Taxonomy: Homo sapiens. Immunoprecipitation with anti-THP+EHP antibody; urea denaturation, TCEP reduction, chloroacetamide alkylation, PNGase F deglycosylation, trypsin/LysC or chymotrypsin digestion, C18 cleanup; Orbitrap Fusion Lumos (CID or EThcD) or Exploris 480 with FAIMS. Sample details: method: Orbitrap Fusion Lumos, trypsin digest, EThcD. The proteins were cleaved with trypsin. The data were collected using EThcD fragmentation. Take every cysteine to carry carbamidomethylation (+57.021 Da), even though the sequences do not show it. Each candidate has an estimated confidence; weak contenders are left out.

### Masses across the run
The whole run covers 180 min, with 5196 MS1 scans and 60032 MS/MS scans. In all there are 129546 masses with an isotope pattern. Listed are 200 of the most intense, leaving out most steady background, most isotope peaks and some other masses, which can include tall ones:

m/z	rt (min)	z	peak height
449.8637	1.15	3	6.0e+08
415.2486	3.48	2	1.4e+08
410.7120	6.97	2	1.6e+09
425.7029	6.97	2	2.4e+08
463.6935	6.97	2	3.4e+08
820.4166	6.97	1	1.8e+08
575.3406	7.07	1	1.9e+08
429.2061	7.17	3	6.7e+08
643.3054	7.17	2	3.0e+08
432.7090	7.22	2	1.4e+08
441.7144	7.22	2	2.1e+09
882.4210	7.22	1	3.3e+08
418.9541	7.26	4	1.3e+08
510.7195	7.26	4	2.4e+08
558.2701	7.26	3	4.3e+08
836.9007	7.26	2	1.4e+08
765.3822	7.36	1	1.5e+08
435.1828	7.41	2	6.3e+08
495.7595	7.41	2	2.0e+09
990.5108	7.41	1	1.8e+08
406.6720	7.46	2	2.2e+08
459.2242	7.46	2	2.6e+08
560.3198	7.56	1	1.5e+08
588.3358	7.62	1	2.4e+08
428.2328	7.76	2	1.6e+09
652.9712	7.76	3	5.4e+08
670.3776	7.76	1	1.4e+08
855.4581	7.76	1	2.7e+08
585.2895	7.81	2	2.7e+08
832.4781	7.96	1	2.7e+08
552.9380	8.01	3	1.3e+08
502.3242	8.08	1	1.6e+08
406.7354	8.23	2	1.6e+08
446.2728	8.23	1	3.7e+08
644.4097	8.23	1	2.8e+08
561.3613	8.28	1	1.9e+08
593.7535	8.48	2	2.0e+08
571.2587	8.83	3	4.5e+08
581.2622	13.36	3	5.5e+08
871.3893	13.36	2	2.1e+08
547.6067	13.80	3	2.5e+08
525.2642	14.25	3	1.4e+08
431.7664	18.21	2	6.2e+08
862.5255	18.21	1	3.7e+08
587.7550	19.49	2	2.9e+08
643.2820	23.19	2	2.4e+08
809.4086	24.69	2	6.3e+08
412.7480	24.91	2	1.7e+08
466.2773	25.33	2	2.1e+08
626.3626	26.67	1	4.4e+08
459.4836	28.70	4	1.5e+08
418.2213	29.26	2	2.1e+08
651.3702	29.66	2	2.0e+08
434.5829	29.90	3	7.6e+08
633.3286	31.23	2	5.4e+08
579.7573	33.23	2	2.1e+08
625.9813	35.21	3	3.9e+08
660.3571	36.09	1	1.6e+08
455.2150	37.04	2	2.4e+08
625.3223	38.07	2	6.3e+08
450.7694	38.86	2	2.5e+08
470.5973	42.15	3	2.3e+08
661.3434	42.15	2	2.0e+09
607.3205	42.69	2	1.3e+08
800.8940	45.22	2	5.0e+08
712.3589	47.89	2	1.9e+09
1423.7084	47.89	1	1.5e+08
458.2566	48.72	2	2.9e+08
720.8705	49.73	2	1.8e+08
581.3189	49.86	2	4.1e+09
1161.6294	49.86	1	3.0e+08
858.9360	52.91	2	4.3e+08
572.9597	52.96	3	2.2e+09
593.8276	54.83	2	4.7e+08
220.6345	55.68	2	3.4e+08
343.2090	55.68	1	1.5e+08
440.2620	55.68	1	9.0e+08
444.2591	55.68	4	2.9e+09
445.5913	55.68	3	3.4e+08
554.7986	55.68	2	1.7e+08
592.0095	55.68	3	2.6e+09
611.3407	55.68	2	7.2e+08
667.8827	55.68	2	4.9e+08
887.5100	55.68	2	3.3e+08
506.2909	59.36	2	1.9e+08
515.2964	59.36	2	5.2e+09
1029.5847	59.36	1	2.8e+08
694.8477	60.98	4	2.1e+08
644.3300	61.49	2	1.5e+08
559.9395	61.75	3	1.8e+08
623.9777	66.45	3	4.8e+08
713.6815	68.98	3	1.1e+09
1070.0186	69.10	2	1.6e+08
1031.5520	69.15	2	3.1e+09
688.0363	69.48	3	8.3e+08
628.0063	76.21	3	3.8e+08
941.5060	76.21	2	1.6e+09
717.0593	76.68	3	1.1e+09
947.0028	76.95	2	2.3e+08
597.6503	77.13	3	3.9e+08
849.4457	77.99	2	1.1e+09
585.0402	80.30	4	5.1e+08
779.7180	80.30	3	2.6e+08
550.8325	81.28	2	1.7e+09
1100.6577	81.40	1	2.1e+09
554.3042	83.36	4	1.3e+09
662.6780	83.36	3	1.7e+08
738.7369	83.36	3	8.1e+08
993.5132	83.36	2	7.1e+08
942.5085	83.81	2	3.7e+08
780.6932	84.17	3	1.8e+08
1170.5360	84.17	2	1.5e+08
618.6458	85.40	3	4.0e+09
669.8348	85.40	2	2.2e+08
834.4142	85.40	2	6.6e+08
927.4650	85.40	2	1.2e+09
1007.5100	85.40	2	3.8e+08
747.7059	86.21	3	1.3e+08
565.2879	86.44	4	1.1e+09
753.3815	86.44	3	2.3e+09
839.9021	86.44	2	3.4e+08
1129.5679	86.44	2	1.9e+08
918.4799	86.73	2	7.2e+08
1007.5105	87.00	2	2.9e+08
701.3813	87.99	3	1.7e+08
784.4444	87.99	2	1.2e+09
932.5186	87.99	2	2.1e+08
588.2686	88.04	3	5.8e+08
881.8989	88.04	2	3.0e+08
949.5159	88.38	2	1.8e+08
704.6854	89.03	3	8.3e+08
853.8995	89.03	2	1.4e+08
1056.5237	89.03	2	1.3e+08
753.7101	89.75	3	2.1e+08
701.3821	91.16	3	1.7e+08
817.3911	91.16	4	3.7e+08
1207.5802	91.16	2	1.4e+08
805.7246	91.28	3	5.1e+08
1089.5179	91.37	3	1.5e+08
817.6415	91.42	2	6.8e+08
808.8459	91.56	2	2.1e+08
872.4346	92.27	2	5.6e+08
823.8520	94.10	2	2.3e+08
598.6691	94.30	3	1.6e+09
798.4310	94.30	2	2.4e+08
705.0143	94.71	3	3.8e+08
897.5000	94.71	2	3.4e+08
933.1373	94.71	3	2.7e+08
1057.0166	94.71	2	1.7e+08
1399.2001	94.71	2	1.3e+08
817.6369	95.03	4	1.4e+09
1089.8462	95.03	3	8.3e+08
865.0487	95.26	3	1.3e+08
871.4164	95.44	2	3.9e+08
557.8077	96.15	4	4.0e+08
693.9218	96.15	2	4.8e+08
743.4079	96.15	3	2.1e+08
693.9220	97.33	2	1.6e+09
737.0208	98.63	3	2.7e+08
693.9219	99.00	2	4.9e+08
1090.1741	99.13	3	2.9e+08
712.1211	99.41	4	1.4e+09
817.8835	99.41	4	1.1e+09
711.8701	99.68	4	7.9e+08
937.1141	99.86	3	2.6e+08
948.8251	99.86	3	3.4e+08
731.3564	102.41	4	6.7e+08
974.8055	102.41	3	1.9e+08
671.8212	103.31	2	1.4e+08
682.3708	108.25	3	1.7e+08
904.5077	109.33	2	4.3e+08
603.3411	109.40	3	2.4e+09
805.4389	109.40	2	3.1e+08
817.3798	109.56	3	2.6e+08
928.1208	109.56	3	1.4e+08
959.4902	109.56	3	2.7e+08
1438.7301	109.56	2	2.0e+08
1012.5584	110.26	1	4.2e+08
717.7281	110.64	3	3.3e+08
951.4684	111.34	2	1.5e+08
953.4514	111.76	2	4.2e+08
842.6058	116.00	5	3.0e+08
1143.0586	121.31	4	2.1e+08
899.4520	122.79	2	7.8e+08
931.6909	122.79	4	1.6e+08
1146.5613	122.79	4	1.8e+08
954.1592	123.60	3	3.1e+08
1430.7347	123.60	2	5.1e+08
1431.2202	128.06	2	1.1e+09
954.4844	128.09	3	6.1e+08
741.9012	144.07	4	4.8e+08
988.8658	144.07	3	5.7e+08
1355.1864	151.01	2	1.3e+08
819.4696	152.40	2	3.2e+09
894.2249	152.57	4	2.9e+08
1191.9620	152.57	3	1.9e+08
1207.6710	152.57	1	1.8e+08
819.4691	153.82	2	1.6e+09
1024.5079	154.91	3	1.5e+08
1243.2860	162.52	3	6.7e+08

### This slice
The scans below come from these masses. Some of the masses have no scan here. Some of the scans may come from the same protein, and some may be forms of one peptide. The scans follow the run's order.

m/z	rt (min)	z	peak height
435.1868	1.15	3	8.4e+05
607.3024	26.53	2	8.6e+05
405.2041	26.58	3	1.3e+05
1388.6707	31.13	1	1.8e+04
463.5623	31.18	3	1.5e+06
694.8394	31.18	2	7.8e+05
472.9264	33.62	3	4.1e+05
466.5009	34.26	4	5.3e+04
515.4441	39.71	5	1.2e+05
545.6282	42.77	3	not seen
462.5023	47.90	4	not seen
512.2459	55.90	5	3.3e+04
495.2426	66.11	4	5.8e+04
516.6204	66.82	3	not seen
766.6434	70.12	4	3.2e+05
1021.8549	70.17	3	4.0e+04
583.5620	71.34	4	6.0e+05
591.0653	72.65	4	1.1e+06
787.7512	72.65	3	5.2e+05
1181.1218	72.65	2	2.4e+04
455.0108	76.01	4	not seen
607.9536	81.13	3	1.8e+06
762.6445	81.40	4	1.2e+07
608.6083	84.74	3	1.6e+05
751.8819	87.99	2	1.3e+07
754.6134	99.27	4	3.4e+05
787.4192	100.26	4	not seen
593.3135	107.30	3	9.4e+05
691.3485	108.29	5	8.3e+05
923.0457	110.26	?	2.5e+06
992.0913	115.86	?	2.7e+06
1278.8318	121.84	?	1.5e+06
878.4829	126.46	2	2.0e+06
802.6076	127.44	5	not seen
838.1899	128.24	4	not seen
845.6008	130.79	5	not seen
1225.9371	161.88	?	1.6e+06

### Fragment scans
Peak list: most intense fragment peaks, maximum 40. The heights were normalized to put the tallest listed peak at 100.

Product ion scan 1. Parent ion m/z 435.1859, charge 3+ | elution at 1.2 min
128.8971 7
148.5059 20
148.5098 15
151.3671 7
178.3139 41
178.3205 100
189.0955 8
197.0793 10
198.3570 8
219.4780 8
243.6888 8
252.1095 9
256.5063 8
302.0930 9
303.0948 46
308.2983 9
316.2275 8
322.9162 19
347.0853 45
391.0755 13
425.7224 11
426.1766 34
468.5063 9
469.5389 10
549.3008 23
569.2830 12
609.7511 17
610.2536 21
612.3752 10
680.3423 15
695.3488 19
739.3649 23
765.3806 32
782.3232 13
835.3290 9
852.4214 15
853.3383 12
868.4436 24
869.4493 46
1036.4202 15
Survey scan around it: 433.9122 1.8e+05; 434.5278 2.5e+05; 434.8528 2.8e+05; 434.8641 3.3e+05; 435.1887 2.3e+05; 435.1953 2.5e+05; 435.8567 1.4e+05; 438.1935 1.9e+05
Match: DCCTALASYSR, possible
From: Armadillo repeat-containing protein 2 (ARMC2, Q8NEN0), if the peptide is right
Interpreted peaks: 868.4436 = y8, 680.3423 = z6, 852.4214 = z8, 425.7224 = y8-18^2

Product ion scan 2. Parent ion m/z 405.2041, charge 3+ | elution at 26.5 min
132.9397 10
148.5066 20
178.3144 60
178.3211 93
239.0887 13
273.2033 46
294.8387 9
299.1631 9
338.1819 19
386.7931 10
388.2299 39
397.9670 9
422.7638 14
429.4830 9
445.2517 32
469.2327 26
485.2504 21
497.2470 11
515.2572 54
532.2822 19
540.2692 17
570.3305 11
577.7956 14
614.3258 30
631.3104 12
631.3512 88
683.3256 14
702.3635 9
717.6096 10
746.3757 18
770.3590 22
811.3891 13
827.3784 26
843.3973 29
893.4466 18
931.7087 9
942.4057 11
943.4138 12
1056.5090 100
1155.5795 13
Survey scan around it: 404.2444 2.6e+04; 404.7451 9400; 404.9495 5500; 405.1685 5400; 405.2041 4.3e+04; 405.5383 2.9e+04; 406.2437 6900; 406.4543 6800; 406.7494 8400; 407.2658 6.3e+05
Match: RVDGSVDFYR, confident
From: Ficolin-2 (FCN2, Q15485)
Interpreted peaks: 338.1819 = y2, 485.2504 = y3, 843.3973 = y7, 469.2327 = z3, 683.3256 = z5, 770.3590 = z6, 827.3784 = z7, 942.4057 = z8, 515.2572 = b5, 614.3258 = b6, 273.2033 = c2, 388.2299 = c3, 445.2517 = c4, 532.2822 = c5, 631.3512 = c6, 746.3757 = c7, 893.4466 = c8, 1056.5090 = c9, 943.4138 = z8+1, 497.2470 = b5-18

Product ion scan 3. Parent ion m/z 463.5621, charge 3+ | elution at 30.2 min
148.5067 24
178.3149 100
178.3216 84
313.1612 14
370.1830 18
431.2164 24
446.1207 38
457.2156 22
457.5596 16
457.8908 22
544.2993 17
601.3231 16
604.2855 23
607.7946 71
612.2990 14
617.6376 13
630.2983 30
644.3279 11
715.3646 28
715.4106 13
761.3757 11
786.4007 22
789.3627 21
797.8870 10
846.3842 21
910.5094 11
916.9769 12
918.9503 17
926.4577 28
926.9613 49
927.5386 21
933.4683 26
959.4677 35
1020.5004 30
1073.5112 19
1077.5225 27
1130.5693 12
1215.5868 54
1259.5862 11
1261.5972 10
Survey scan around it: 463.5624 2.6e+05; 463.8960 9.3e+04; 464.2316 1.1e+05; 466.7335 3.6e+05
Match: GTHGSFANGINWK, confident
From: Ficolin-2 (FCN2, Q15485)
Interpreted peaks: 431.2164 = z3, 544.2993 = z4, 601.3231 = z5, 715.3646 = z6, 786.4007 = z7, 933.4683 = z8, 1020.5004 = z9, 1077.5225 = z10, 607.7946 = z11^2, 313.1612 = c3, 370.1830 = c4, 457.2156 = c5, 604.2855 = c6, 789.3627 = c8, 846.3842 = c9, 959.4677 = c10, 1073.5112 = c11, 1259.5862 = c12, 630.2983 = c12^2, 1215.5868 = z11+1, 457.5596 = precursor-18^3, 457.8908 = precursor-18^3 M+1

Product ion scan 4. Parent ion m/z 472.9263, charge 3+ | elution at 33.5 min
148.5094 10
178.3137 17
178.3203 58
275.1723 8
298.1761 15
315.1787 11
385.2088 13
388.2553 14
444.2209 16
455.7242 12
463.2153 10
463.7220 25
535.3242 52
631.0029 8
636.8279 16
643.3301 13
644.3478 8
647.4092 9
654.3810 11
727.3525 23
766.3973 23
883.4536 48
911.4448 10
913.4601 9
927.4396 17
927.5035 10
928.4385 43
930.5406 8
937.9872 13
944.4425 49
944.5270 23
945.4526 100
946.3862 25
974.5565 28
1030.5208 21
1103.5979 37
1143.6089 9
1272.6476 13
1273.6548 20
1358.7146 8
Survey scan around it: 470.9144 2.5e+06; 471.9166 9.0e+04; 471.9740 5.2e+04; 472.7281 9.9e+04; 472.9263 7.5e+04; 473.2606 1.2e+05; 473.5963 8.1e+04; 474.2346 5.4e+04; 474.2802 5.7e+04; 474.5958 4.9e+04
Match: KEIFRWPESPK, confident
From: Immunoglobulin delta heavy chain (P0DOX3) (or a close relative)
Interpreted peaks: 315.1787 = z3, 444.2209 = z4, 727.3525 = z6, 883.4536 = z7, 1030.5208 = z8, 1143.6089 = z9, 1272.6476 = z10, 636.8279 = z10^2, 275.1723 = c2, 388.2553 = c3, 535.3242 = c4, 974.5565 = c7, 1103.5979 = c8, 644.3478 = c10^2, 1273.6548 = z10+1

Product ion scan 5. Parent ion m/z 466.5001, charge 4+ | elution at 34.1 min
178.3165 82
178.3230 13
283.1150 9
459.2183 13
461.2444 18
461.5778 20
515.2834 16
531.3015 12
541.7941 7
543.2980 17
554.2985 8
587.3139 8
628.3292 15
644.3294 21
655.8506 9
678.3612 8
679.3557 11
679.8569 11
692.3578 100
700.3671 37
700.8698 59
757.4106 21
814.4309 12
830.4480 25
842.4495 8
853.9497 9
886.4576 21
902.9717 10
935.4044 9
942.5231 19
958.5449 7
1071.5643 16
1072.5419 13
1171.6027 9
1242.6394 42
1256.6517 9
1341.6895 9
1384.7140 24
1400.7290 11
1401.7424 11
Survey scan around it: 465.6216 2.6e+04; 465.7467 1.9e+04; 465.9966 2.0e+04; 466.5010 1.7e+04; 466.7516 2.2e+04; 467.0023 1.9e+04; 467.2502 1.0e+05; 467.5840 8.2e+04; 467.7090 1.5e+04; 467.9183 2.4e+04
Match: LM(+15.99)IYEVSKRPSGVPDR, possible
From: Immunoglobulin lambda variable 2-8 (IGLV2-8, P01709), if the peptide is right
Interpreted peaks: 543.2980 = y5, 541.7941 = z10^2, 655.8506 = z12^2, 554.2985 = c4

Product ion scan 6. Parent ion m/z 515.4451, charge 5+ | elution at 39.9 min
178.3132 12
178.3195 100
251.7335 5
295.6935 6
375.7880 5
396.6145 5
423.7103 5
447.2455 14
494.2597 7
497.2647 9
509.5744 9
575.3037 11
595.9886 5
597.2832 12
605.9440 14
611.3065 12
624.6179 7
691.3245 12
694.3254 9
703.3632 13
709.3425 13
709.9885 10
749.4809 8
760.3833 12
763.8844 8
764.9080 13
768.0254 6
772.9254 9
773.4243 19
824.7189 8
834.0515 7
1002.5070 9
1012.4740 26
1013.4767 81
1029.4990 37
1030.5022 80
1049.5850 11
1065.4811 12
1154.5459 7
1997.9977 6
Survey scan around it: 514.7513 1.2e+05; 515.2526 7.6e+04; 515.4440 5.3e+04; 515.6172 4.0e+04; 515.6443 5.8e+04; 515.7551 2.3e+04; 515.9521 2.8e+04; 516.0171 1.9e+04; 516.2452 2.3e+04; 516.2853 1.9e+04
Match: SRWQQGNIFSCSVM(+15.99)HEALHNR, probable
From: Immunoglobulin heavy constant gamma 3 (IGHG3, P01860)
Interpreted peaks: 597.2832 = z10^2, 624.6179 = z16^3, 709.9885 = z18^3, 447.2455 = c3, 575.3037 = c4, 703.3632 = c5, 760.3833 = c6, 494.2597 = c8^2, 611.3065 = c10^2, 691.3245 = c11^2, 768.0254 = c19^3, 1065.4811 = b18-18^2

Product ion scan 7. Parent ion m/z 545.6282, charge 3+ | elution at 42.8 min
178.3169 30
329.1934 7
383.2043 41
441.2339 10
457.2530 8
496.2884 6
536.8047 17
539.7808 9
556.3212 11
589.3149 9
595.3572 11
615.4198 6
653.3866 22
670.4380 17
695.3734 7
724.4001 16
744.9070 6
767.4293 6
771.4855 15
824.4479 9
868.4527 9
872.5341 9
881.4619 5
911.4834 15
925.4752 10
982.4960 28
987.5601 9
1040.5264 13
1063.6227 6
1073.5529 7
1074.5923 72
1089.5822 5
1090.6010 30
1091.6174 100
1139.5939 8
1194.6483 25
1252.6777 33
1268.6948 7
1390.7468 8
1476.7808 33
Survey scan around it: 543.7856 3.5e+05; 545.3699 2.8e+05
Match: TQSFVAKM(+15.99)LGVPANR, probable
From: Xanthine dehydrogenase/oxidase (XDH, P47989)
Interpreted peaks: 457.2530 = y4, 556.3212 = y5, 536.8047 = y10^2, 767.4293 = y14^2, 441.2339 = z4, 695.3734 = z13^2, 1390.7468 = z13+1, 925.4752 = c8-1, 1194.6483 = c11-1, 1476.7808 = c14-1

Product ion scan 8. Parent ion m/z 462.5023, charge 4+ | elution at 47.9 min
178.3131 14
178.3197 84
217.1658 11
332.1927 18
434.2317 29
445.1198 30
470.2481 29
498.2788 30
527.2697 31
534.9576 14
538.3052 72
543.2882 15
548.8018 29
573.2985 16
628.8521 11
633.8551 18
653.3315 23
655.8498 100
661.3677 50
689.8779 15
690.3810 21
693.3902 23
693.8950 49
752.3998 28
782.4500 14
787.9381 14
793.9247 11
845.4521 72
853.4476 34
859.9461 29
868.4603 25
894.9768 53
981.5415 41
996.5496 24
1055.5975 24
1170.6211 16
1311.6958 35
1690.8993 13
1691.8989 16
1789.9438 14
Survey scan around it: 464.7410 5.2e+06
Match: LMIYEVSKRPSGVPDR, confident
From: Immunoglobulin lambda variable 2-8 (IGLV2-8, P01709)
Interpreted peaks: 543.2882 = y5, 534.9576 = y14^3, 470.2481 = z4, 527.2697 = z5, 434.2317 = z8^2, 498.2788 = z9^2, 655.8498 = z12^2, 793.9247 = z14^2, 573.2985 = z15^3, 538.3052 = c4, 853.4476 = c7, 981.5415 = c8, 661.3677 = c11^2, 689.8779 = c12^2, 787.9381 = c14^2, 845.4521 = c15^2, 868.4603 = z8+1, 1311.6958 = z12+1, 690.3810 = c12^2 M+1

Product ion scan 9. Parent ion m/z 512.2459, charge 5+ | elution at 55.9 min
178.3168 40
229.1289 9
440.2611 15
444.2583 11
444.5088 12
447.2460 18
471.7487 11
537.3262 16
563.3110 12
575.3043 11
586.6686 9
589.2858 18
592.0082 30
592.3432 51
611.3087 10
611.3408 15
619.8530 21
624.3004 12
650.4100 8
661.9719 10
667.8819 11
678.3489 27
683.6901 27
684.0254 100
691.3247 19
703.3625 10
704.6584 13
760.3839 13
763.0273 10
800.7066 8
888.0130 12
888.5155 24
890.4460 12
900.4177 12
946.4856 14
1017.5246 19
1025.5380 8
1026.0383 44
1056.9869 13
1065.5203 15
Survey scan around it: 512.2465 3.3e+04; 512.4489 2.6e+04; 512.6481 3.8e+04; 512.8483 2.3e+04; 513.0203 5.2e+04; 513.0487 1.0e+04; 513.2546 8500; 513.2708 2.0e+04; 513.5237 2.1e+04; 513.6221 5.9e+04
Against scan 6, this peptide measures about 16.00 Da lighter. The peaks in common include that scan's c3, c4, c5, c6, c10^2 and c11^2. Shifted by that mass, divided by the ion's charge: scan 6's z10^2 to 589.2858, z18^3 to 704.6584.
Match: SRWQQGNIFSCSVMHEALHNR, probable
From: Immunoglobulin heavy constant gamma 3 (IGHG3, P01860)
Interpreted peaks: 589.2858 = z10^2, 661.9719 = z17^3, 704.6584 = z18^3, 447.2460 = c3, 575.3043 = c4, 703.3625 = c5, 760.3839 = c6, 611.3087 = c10^2, 691.3247 = c11^2, 800.7066 = c20^3

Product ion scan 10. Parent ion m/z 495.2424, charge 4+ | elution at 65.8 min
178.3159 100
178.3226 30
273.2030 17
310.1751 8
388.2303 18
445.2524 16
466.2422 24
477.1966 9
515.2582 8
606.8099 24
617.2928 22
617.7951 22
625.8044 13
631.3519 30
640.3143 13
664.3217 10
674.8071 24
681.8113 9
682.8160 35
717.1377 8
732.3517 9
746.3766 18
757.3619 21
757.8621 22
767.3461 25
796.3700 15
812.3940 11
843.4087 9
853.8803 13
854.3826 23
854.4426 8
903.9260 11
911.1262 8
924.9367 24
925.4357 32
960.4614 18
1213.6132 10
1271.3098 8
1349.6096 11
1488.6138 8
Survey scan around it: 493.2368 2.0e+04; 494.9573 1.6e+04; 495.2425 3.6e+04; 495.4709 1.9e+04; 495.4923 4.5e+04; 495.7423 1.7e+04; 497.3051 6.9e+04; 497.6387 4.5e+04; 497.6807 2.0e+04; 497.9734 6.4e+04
Compared with scan 2, the neutral mass is about 764.35 Da heavier. Shared peaks include scan 2's b5, c2, c3, c4, c6 and c7.
Match: RVDGSVDFYRDWATYK, confident
From: Ficolin-2 (FCN2, Q15485)
Interpreted peaks: 310.1751 = y2, 682.8160 = y10^2, 732.3517 = y11^2, 466.2422 = z4, 767.3461 = z6, 617.2928 = z9^2, 674.8071 = z10^2, 796.3700 = z13^2, 853.8803 = z14^2, 515.2582 = b5, 273.2030 = c2, 388.2303 = c3, 445.2524 = c4, 631.3519 = c6, 746.3766 = c7, 606.8099 = c10^2, 664.3217 = c11^2, 757.3619 = c12^2, 843.4087 = c14^2, 924.9367 = c15^2, 1349.6096 = z10+1, 617.7951 = z9^2 M+1, 757.8621 = c12^2 M+1, 854.3826 = z14^2 M+1, 925.4357 = c15^2 M+1

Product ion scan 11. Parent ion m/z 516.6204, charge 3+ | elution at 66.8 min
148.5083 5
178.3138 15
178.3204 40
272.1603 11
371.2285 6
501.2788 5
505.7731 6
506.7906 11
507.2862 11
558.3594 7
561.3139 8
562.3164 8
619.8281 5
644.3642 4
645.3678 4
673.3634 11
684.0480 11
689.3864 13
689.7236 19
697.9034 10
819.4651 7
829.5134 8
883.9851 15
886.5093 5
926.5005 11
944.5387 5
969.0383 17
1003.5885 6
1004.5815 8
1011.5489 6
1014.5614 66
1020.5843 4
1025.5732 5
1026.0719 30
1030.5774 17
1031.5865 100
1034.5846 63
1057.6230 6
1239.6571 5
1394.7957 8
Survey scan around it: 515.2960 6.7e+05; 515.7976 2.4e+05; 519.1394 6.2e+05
Match: M(+15.99)VGLEGSDKLTILR, possible
From: Ficolin-2 (FCN2, Q15485), if the peptide is right
Interpreted peaks: none

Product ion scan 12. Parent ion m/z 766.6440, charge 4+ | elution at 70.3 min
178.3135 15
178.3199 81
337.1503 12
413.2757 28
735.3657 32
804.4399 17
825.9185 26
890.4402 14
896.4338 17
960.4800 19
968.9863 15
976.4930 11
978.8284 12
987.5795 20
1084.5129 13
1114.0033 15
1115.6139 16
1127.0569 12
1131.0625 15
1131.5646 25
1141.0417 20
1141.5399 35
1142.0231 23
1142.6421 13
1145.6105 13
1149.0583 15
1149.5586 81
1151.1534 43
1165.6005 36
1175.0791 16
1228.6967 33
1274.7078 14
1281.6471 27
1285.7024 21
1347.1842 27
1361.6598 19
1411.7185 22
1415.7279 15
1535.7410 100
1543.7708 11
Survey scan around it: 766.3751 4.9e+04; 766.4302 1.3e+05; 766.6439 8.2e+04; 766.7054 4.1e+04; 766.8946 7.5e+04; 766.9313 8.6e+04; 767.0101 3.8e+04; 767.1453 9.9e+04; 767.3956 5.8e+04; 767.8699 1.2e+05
Match: EPQVYTLPPSREEM(+15.99)TKNQVSLTCLVK, probable
From: Immunoglobulin heavy constant gamma 3 (IGHG3, P01860) (or a close relative)
Interpreted peaks: 976.4930 = y16^2, 804.4399 = z7, 1145.6105 = z10, 825.9185 = z14^2, 890.4402 = z15^2, 1165.6005 = z20^2, 1347.1842 = z23^2, 735.3657 = c6, 1543.7708 = c13, 896.4338 = c15^2, 960.4800 = c16^2, 1131.0625 = c19^2, 1281.6471 = c22^2, 1361.6598 = c23^2, 1274.7078 = z11+1, 337.1503 = b3-18, 1131.5646 = c19^2 M+1

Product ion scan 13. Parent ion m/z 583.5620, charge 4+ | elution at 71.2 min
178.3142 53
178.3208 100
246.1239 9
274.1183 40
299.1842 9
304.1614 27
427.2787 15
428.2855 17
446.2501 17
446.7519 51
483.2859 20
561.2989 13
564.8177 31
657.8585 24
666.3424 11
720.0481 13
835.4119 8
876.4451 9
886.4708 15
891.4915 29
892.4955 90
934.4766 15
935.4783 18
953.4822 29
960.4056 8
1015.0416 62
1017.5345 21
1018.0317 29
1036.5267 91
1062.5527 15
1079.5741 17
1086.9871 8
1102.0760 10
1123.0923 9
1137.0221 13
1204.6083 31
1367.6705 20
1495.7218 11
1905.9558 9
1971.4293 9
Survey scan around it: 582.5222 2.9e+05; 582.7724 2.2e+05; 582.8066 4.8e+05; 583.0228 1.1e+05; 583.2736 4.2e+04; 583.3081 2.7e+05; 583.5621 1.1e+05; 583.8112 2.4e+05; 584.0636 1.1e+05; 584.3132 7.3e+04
Match: ASQGISSWLAWYQQKPGKAPK, probable
From: Immunoglobulin kappa variable 1D-12 (IGKV1D-12, P01611) (or a close relative)
Interpreted peaks: 299.1842 = z3, 427.2787 = z4, 483.2859 = z9^2, 564.8177 = z10^2, 657.8585 = z11^2, 886.4708 = z15^2, 1015.0416 = z18^2, 304.1614 = c3, 561.2989 = c6, 1204.6083 = c11, 1367.6705 = c12, 1495.7218 = c13, 876.4451 = c15^2, 1905.9558 = c17, 953.4822 = c17^2, 1017.5345 = c18^2, 428.2855 = z4+1, 1018.0317 = c18^2 M+1

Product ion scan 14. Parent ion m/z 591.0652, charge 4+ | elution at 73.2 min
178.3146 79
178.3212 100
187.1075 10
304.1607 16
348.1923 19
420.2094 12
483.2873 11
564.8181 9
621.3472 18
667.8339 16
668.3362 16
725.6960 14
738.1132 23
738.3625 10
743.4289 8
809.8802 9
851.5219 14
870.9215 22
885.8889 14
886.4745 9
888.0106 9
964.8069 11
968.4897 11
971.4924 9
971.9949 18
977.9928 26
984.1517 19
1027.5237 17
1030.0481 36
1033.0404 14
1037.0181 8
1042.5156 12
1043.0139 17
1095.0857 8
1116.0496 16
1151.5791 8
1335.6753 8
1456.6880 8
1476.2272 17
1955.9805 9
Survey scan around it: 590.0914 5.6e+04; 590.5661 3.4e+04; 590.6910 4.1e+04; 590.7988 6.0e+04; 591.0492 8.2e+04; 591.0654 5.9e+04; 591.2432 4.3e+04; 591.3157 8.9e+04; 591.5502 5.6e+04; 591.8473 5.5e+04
Match: ASQSISSWLAWYQQKPGKAPK, probable
From: Immunoglobulin kappa variable 1-5 (IGKV1-5, P01602)
Interpreted peaks: 483.2873 = z9^2, 564.8181 = z10^2, 886.4745 = z15^2, 1030.0481 = z18^2, 304.1607 = c3, 968.4897 = c17^2

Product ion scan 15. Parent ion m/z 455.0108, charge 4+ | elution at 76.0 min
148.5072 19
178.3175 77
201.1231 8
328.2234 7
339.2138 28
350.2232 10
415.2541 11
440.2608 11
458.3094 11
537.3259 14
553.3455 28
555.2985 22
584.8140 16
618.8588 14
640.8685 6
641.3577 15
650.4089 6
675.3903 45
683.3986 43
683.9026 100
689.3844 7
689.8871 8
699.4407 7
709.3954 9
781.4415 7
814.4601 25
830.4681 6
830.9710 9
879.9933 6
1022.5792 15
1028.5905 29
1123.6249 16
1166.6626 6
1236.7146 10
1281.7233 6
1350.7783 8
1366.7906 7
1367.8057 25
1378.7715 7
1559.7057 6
Match: no reliable match

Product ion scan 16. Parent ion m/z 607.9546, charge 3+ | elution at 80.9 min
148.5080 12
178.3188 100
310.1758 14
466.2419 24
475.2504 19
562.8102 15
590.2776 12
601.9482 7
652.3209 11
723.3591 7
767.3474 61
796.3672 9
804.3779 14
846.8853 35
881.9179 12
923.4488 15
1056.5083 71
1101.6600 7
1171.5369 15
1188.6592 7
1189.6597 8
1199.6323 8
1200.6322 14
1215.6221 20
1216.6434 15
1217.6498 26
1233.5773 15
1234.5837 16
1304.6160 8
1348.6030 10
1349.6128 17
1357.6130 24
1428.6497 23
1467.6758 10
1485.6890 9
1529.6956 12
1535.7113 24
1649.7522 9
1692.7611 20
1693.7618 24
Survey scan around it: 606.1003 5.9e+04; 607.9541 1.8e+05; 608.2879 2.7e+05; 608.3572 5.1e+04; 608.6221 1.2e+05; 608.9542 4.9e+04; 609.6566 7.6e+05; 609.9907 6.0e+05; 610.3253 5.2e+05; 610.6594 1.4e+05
Against scan 10, this peptide measures about 156.10 Da lighter. Recurring here: that scan's y2, z4, z6 and z13^2. Moved by the same mass, divided by the ion's charge: scan 10's c6 to 475.2504 (c5 here), c7 to 590.2776 (c6 here), c15^2 to 846.8853 (c14^2 here).
Match: VDGSVDFYRDWATYK, confident
From: Ficolin-2 (FCN2, Q15485)
Interpreted peaks: 310.1758 = y2, 804.3779 = y13^2, 466.2419 = z4, 652.3209 = z5, 767.3474 = z6, 923.4488 = z7, 1233.5773 = z9, 1348.6030 = z10, 796.3672 = z13^2, 475.2504 = c5, 590.2776 = c6, 1056.5083 = c9, 1171.5369 = c10, 1357.6130 = c11, 1428.6497 = c12, 1529.6956 = c13, 1692.7611 = c14, 846.8853 = c14^2, 1234.5837 = z9+1, 1349.6128 = z10+1, 1535.7113 = z12+1, 601.9482 = precursor-18^3, 1693.7618 = c14 M+1

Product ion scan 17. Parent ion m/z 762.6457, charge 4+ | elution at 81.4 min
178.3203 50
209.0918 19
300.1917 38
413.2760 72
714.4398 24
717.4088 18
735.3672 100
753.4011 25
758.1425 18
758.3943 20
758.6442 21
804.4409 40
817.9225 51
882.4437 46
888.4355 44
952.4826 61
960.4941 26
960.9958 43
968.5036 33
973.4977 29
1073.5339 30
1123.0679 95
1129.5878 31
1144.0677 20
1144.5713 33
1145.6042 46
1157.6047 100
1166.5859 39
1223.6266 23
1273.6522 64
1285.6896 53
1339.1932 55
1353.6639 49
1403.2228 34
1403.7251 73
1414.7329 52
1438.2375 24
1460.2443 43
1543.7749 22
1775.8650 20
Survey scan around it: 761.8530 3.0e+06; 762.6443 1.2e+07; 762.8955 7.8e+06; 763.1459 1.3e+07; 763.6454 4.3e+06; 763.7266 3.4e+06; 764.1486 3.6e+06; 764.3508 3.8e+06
Against scan 12, this peptide measures about 15.99 Da lighter. The peaks in common include scan 12's c6, c13, z7 and z10. Moved by the same mass, divided by the ion's charge: scan 12's c15^2 to 888.4355, c16^2 to 952.4826, c19^2 to 1123.0679, c22^2 to 1273.6522, c23^2 to 1353.6639.
Match: EPQVYTLPPSREEMTKNQVSLTCLVK, confident
From: Immunoglobulin heavy constant gamma 3 (IGHG3, P01860) (or a close relative)
Interpreted peaks: 968.5036 = y16^2, 717.4088 = z6, 804.4409 = z7, 1145.6042 = z10, 753.4011 = z13^2, 817.9225 = z14^2, 882.4437 = z15^2, 960.4941 = z16^2, 1157.6047 = z20^2, 1339.1932 = z23^2, 1403.2228 = z24^2, 735.3672 = c6, 1129.5878 = c10, 1285.6896 = c11, 1414.7329 = c12, 1543.7749 = c13, 1775.8650 = c15, 888.4355 = c15^2, 952.4826 = c16^2, 1073.5339 = c18^2, 1123.0679 = c19^2, 1166.5859 = c20^2, 1273.6522 = c22^2, 1353.6639 = c23^2, 209.0918 = b2-18, 758.1425 = precursor-18^4, 758.3943 = precursor-17^4, 300.1917 = int. VSL, 758.6442 = precursor-17^4 M+1, 960.9958 = z16^2 M+1, 1403.7251 = z24^2 M+1

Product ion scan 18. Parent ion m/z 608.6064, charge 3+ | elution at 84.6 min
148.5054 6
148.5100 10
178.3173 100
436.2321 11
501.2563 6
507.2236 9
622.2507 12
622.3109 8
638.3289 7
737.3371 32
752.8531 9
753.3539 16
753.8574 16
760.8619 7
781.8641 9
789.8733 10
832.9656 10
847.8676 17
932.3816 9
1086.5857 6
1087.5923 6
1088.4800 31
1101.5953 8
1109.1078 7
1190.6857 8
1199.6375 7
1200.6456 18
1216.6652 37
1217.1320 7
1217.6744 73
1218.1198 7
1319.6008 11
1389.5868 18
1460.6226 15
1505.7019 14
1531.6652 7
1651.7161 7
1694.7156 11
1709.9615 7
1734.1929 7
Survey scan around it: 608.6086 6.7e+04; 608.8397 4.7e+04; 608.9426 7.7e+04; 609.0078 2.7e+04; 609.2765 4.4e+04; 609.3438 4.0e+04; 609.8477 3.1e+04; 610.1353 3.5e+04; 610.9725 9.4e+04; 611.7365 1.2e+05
Match: MDGSVDFYRDWAAYK, confident
From: Ficolin-1 (FCN1, O00602)
Interpreted peaks: 638.3289 = y5, 753.3539 = y6, 760.8619 = y12^2, 436.2321 = z4, 622.3109 = z5, 737.3371 = z6, 752.8531 = z12^2, 507.2236 = c5, 622.2507 = c6, 932.3816 = c8, 1088.4800 = c9, 1389.5868 = c11, 1460.6226 = c12, 1531.6652 = c13, 1694.7156 = c14, 847.8676 = c14^2, 1319.6008 = z10+1, 1505.7019 = z12+1

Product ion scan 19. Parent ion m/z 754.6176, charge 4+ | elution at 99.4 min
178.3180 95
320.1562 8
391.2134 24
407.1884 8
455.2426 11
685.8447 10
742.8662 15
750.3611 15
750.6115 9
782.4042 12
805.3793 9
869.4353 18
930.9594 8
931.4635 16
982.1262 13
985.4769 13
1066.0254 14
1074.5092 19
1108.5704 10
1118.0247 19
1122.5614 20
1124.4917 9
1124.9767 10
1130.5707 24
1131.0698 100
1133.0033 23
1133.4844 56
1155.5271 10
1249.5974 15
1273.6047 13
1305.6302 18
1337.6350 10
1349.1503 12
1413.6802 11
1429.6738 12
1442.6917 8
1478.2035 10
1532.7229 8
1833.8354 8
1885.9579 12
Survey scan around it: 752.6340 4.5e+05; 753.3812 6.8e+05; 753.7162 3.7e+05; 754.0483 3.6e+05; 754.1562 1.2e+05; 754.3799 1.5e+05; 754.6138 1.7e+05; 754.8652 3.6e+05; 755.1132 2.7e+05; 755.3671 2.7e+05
Match: SSQSLVYSDGNTYLNWFQQRPGQSPR, confident
From: Immunoglobulin kappa variable 2-30 (IGKV2-30, P06310) (or a close relative)
Interpreted peaks: 805.3793 = y20^3, 391.2134 = z7^2, 455.2426 = z8^2, 685.8447 = z11^2, 742.8662 = z12^2, 931.4635 = z15^2, 1074.5092 = z18^2, 1118.0247 = z19^2, 1305.6302 = z22^2, 1349.1503 = z23^2, 320.1562 = c3, 407.1884 = c4, 782.4042 = c7, 869.4353 = c8, 1155.5271 = c11, 1532.7229 = c14, 1273.6047 = c22^2, 1337.6350 = c23^2, 1429.6738 = c25^2, 930.9594 = y15-17^2, 750.3611 = precursor-17^4, 750.6115 = precursor-17^4 M+1

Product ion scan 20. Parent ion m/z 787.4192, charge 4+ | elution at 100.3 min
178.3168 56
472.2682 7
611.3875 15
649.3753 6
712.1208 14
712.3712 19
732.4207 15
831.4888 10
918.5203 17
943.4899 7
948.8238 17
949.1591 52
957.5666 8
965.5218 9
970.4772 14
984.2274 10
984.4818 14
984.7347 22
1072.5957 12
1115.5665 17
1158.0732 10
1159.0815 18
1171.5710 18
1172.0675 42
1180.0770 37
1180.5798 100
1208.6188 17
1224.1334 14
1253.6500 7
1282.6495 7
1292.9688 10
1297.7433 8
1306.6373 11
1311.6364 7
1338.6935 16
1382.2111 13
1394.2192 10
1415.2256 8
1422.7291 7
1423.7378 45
Match: GPTIKPCPPCKCPAPNLLGGPSVFIFPPK, probable
Interpreted peaks: 472.2682 = z4, 732.4207 = z6, 831.4888 = z7, 918.5203 = z8, 1072.5957 = z10, 611.3875 = c6, 965.5218 = c9, 1253.6500 = c11, 1115.5665 = c21^2, 1159.0815 = c22^2, 1208.6188 = c23^2, 1338.6935 = c25^2

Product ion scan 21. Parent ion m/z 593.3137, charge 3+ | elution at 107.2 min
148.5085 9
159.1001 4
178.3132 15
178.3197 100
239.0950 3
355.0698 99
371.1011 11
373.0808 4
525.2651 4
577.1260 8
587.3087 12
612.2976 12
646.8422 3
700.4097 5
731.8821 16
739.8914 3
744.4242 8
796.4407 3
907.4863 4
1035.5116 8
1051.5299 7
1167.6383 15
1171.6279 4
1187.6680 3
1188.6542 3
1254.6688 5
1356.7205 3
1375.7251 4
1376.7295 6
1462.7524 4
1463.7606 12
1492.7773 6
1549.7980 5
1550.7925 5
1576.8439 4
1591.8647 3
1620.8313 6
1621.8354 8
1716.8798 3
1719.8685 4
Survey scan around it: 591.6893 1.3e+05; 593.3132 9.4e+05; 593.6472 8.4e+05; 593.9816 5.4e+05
Match: WLVALGSSKACLTDTR, possible
From: Pleckstrin homology domain-containing family A member 3 (PLEKHA3, Q9HB20), if the peptide is right
Interpreted peaks: 1051.5299 = y9, 739.8914 = y14^2, 1591.8647 = y15, 796.4407 = y15^2, 159.1001 = z1, 1035.5116 = z9, 1462.7524 = z14, 731.8821 = z14^2, 587.3087 = b11^2, 1620.8313 = c15, 1463.7606 = z14+1, 1576.8439 = z15+1, 1621.8354 = c15 M+1

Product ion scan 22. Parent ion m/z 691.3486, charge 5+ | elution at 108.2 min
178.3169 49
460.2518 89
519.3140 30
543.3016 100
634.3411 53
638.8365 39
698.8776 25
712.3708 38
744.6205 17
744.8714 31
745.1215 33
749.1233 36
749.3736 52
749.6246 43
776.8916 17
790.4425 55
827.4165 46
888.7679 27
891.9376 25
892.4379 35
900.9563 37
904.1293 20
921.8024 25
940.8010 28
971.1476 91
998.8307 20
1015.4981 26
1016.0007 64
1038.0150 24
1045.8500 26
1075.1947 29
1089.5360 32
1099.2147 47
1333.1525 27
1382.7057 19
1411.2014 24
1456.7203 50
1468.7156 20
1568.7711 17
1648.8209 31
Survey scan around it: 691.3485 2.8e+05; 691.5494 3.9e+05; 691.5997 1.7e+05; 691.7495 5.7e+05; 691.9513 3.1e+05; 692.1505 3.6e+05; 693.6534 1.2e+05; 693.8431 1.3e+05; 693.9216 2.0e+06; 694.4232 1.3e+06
Match: LTSLSDRYVSHFETEGPHVLLYFDSVPTSR, probable
From: Complement C4-B (C4B, P0C0L5) (or a close relative)
Interpreted peaks: 460.2518 = y4, 698.8776 = y12^2, 543.3016 = z5, 900.9563 = z16^2, 1016.0007 = z18^2, 1089.5360 = z19^2, 888.7679 = z23^3, 940.8010 = z24^3, 1045.8500 = z27^3, 519.3140 = c5, 634.3411 = c6, 790.4425 = c7, 638.8365 = c11^2, 712.3708 = c12^2, 776.8916 = c13^2, 827.4165 = c14^2, 891.9376 = c15^2, 971.1476 = c25^3, 1099.2147 = c29^3, 1015.4981 = y18-17^2, 892.4379 = c15^2 M+1

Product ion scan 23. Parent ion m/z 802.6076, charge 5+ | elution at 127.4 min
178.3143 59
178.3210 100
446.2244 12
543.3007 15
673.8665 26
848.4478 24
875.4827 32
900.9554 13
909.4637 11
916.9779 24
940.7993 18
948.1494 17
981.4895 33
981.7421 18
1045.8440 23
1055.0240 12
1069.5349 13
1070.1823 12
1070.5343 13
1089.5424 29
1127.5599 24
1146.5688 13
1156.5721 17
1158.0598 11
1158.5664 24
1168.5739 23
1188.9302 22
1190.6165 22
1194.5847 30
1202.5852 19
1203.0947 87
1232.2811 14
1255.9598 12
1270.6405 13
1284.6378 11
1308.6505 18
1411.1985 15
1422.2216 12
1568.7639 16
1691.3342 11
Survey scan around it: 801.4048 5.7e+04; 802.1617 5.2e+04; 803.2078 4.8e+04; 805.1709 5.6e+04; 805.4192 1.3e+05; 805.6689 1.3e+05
Relative to scan 22, this peptide measures about 556.30 Da heavier. The peaks in common include scan 22's z5, z16^2, z19^2, z24^3 and z27^3. Moved by the same mass, divided by the ion's charge: scan 22's c6 to 1190.6165 (c11 here), c11^2 to 916.9779 (c16^2 here), c13^2 to 1055.0240 (c18^2 here), c25^3 to 1156.5721 (c30^3 here), c29^3 to 1284.6378 (c34^3 here).
Match: ADLEKLTSLSDRYVSHFETEGPHVLLYFDSVPTSR, probable
From: Complement C4-B (C4B, P0C0L5) (or a close relative)
Interpreted peaks: 543.3007 = z5, 1168.5739 = z10, 900.9554 = z16^2, 1089.5424 = z19^2, 1158.0598 = z20^2, 940.7993 = z24^3, 1045.8440 = z27^3, 1188.9302 = z31^3, 446.2244 = c4, 875.4827 = c8, 1190.6165 = c11, 673.8665 = c12^2, 848.4478 = c15^2, 916.9779 = c16^2, 1055.0240 = c18^2, 948.1494 = c25^3, 1127.5599 = c29^3, 1156.5721 = c30^3, 1284.6378 = c34^3, 1158.5664 = z20^2 M+1

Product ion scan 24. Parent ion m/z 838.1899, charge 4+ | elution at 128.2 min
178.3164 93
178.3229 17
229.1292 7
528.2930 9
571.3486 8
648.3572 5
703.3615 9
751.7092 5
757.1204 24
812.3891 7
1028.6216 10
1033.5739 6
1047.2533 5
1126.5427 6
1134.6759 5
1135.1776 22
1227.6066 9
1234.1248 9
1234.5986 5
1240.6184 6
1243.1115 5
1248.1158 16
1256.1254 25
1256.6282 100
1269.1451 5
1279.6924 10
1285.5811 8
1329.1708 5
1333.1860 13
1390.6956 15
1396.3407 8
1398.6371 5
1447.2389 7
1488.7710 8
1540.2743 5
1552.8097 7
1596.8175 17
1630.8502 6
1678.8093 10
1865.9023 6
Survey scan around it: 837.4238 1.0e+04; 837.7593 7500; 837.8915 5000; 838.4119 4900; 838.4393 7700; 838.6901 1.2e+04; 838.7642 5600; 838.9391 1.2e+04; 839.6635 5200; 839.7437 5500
Match: ETKTPECPSHTQPLGVYLLTPAVQDLWLR, probable
From: Immunoglobulin delta heavy chain (P0DOX3) (or a close relative)
Interpreted peaks: 571.3486 = z4, 648.3572 = z11^2, 1033.5739 = z18^2, 751.7092 = b20^3, 703.3615 = c6, 1285.5811 = c11, 812.3891 = c14^2, 1269.1451 = c23^2, 1333.1860 = c24^2, 1390.6956 = c25^2, 1447.2389 = c26^2, 1540.2743 = c27^2, 1596.8175 = c28^2, 229.1292 = y3-17^2

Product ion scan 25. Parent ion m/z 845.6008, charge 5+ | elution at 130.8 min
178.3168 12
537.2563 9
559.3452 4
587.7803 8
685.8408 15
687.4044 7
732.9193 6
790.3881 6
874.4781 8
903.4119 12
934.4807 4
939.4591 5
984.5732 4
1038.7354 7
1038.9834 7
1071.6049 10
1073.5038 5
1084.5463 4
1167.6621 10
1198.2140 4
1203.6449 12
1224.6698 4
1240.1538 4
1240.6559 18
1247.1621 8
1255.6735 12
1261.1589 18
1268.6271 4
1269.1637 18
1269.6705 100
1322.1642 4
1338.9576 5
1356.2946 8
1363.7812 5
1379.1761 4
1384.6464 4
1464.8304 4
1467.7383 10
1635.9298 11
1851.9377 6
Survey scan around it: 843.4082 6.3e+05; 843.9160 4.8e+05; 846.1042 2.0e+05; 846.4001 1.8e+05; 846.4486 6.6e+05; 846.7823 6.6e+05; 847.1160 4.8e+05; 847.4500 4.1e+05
Match: GHFLSGWHTIYLPDCRPLTVLCDM(+15.99)DTDGGGWTVFQR, possible
From: Ficolin-2 (FCN2, Q15485), if the peptide is right
Interpreted peaks: 934.4807 = z8, 939.4591 = c8, 1084.5463 = c18^2, 1356.2946 = c35^3

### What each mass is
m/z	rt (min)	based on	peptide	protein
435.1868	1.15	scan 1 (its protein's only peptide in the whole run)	DCCTALASYSR (uncertain)	ARMC2, if the peptide is right (rests on one peptide)
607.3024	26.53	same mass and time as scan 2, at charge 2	RVDGSVDFYR	FCN2
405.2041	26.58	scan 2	RVDGSVDFYR	FCN2
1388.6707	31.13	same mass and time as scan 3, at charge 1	GTHGSFANGINWK	FCN2
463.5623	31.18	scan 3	GTHGSFANGINWK	FCN2
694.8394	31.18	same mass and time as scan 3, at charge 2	GTHGSFANGINWK	FCN2
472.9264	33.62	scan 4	KEIFRWPESPK	Immunoglobulin delta heavy chain (P0DOX3) (or a close relative)
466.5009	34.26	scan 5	LM(+15.99)IYEVSKRPSGVPDR (uncertain)	IGLV2-8, if the peptide is right
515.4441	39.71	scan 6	SRWQQGNIFSCSVM(+15.99)HEALHNR	IGHG3
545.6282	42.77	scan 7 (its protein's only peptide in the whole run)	TQSFVAKM(+15.99)LGVPANR	XDH (rests on one peptide)
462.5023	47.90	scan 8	LMIYEVSKRPSGVPDR	IGLV2-8
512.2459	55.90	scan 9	SRWQQGNIFSCSVMHEALHNR	IGHG3
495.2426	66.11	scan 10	RVDGSVDFYRDWATYK	FCN2
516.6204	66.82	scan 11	M(+15.99)VGLEGSDKLTILR (uncertain)	FCN2, if the peptide is right
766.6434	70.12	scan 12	EPQVYTLPPSREEM(+15.99)TKNQVSLTCLVK	IGHG3 (or a close relative)
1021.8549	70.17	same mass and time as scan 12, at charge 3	EPQVYTLPPSREEM(+15.99)TKNQVSLTCLVK	IGHG3 (or a close relative)
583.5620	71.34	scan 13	ASQGISSWLAWYQQKPGKAPK	IGKV1D-12 (or a close relative)
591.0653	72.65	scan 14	ASQSISSWLAWYQQKPGKAPK	IGKV1-5
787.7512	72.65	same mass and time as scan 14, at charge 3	ASQSISSWLAWYQQKPGKAPK	IGKV1-5
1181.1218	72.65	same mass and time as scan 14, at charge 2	ASQSISSWLAWYQQKPGKAPK	IGKV1-5
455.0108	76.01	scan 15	unknown	-
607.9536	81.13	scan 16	VDGSVDFYRDWATYK	FCN2
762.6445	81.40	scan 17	EPQVYTLPPSREEMTKNQVSLTCLVK	IGHG3 (or a close relative)
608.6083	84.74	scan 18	MDGSVDFYRDWAAYK	FCN1
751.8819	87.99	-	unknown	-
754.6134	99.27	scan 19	SSQSLVYSDGNTYLNWFQQRPGQSPR	IGKV2-30 (or a close relative)
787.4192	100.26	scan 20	GPTIKPCPPCKCPAPNLLGGPSVFIFPPK	-
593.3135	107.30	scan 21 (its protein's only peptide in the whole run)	WLVALGSSKACLTDTR (uncertain)	PLEKHA3, if the peptide is right (rests on one peptide)
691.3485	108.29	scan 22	LTSLSDRYVSHFETEGPHVLLYFDSVPTSR	C4B (or a close relative)
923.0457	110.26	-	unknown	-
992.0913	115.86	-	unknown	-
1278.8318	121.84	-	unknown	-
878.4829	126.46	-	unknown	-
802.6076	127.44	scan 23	ADLEKLTSLSDRYVSHFETEGPHVLLYFDSVPTSR	C4B (or a close relative)
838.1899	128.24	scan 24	ETKTPECPSHTQPLGVYLLTPAVQDLWLR	Immunoglobulin delta heavy chain (P0DOX3) (or a close relative)
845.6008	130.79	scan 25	GHFLSGWHTIYLPDCRPLTVLCDM(+15.99)DTDGGGWTVFQR (uncertain)	FCN2, if the peptide is right
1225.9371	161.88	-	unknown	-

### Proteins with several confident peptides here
- Scans 2, 3, 10 and 16: 4 peptides of Ficolin-2 (FCN2, Q15485). These scans cover residues 148-163 and 282-294 of its 313 residues. Scans 11 and 25 may belong here too.
- Scans 4 and 24: 2 peptides of Immunoglobulin delta heavy chain (P0DOX3). These scans cover residues 224-234 and 284-312 of its 512 residues. Each could also come from a close relative.
- Scans 6, 9, 12 and 17: 2 peptides of Immunoglobulin heavy constant gamma 3 (IGHG3, P01860). These scans cover residues 275-300 and 345-365 of its 446 residues. 1 of the peptides could also come from a close relative.
- Scans 22 and 23: 2 peptides of Complement C4-B (C4B, P0C0L5). These scans cover residues 1499-1533 of its 1744 residues. Each could also come from a close relative.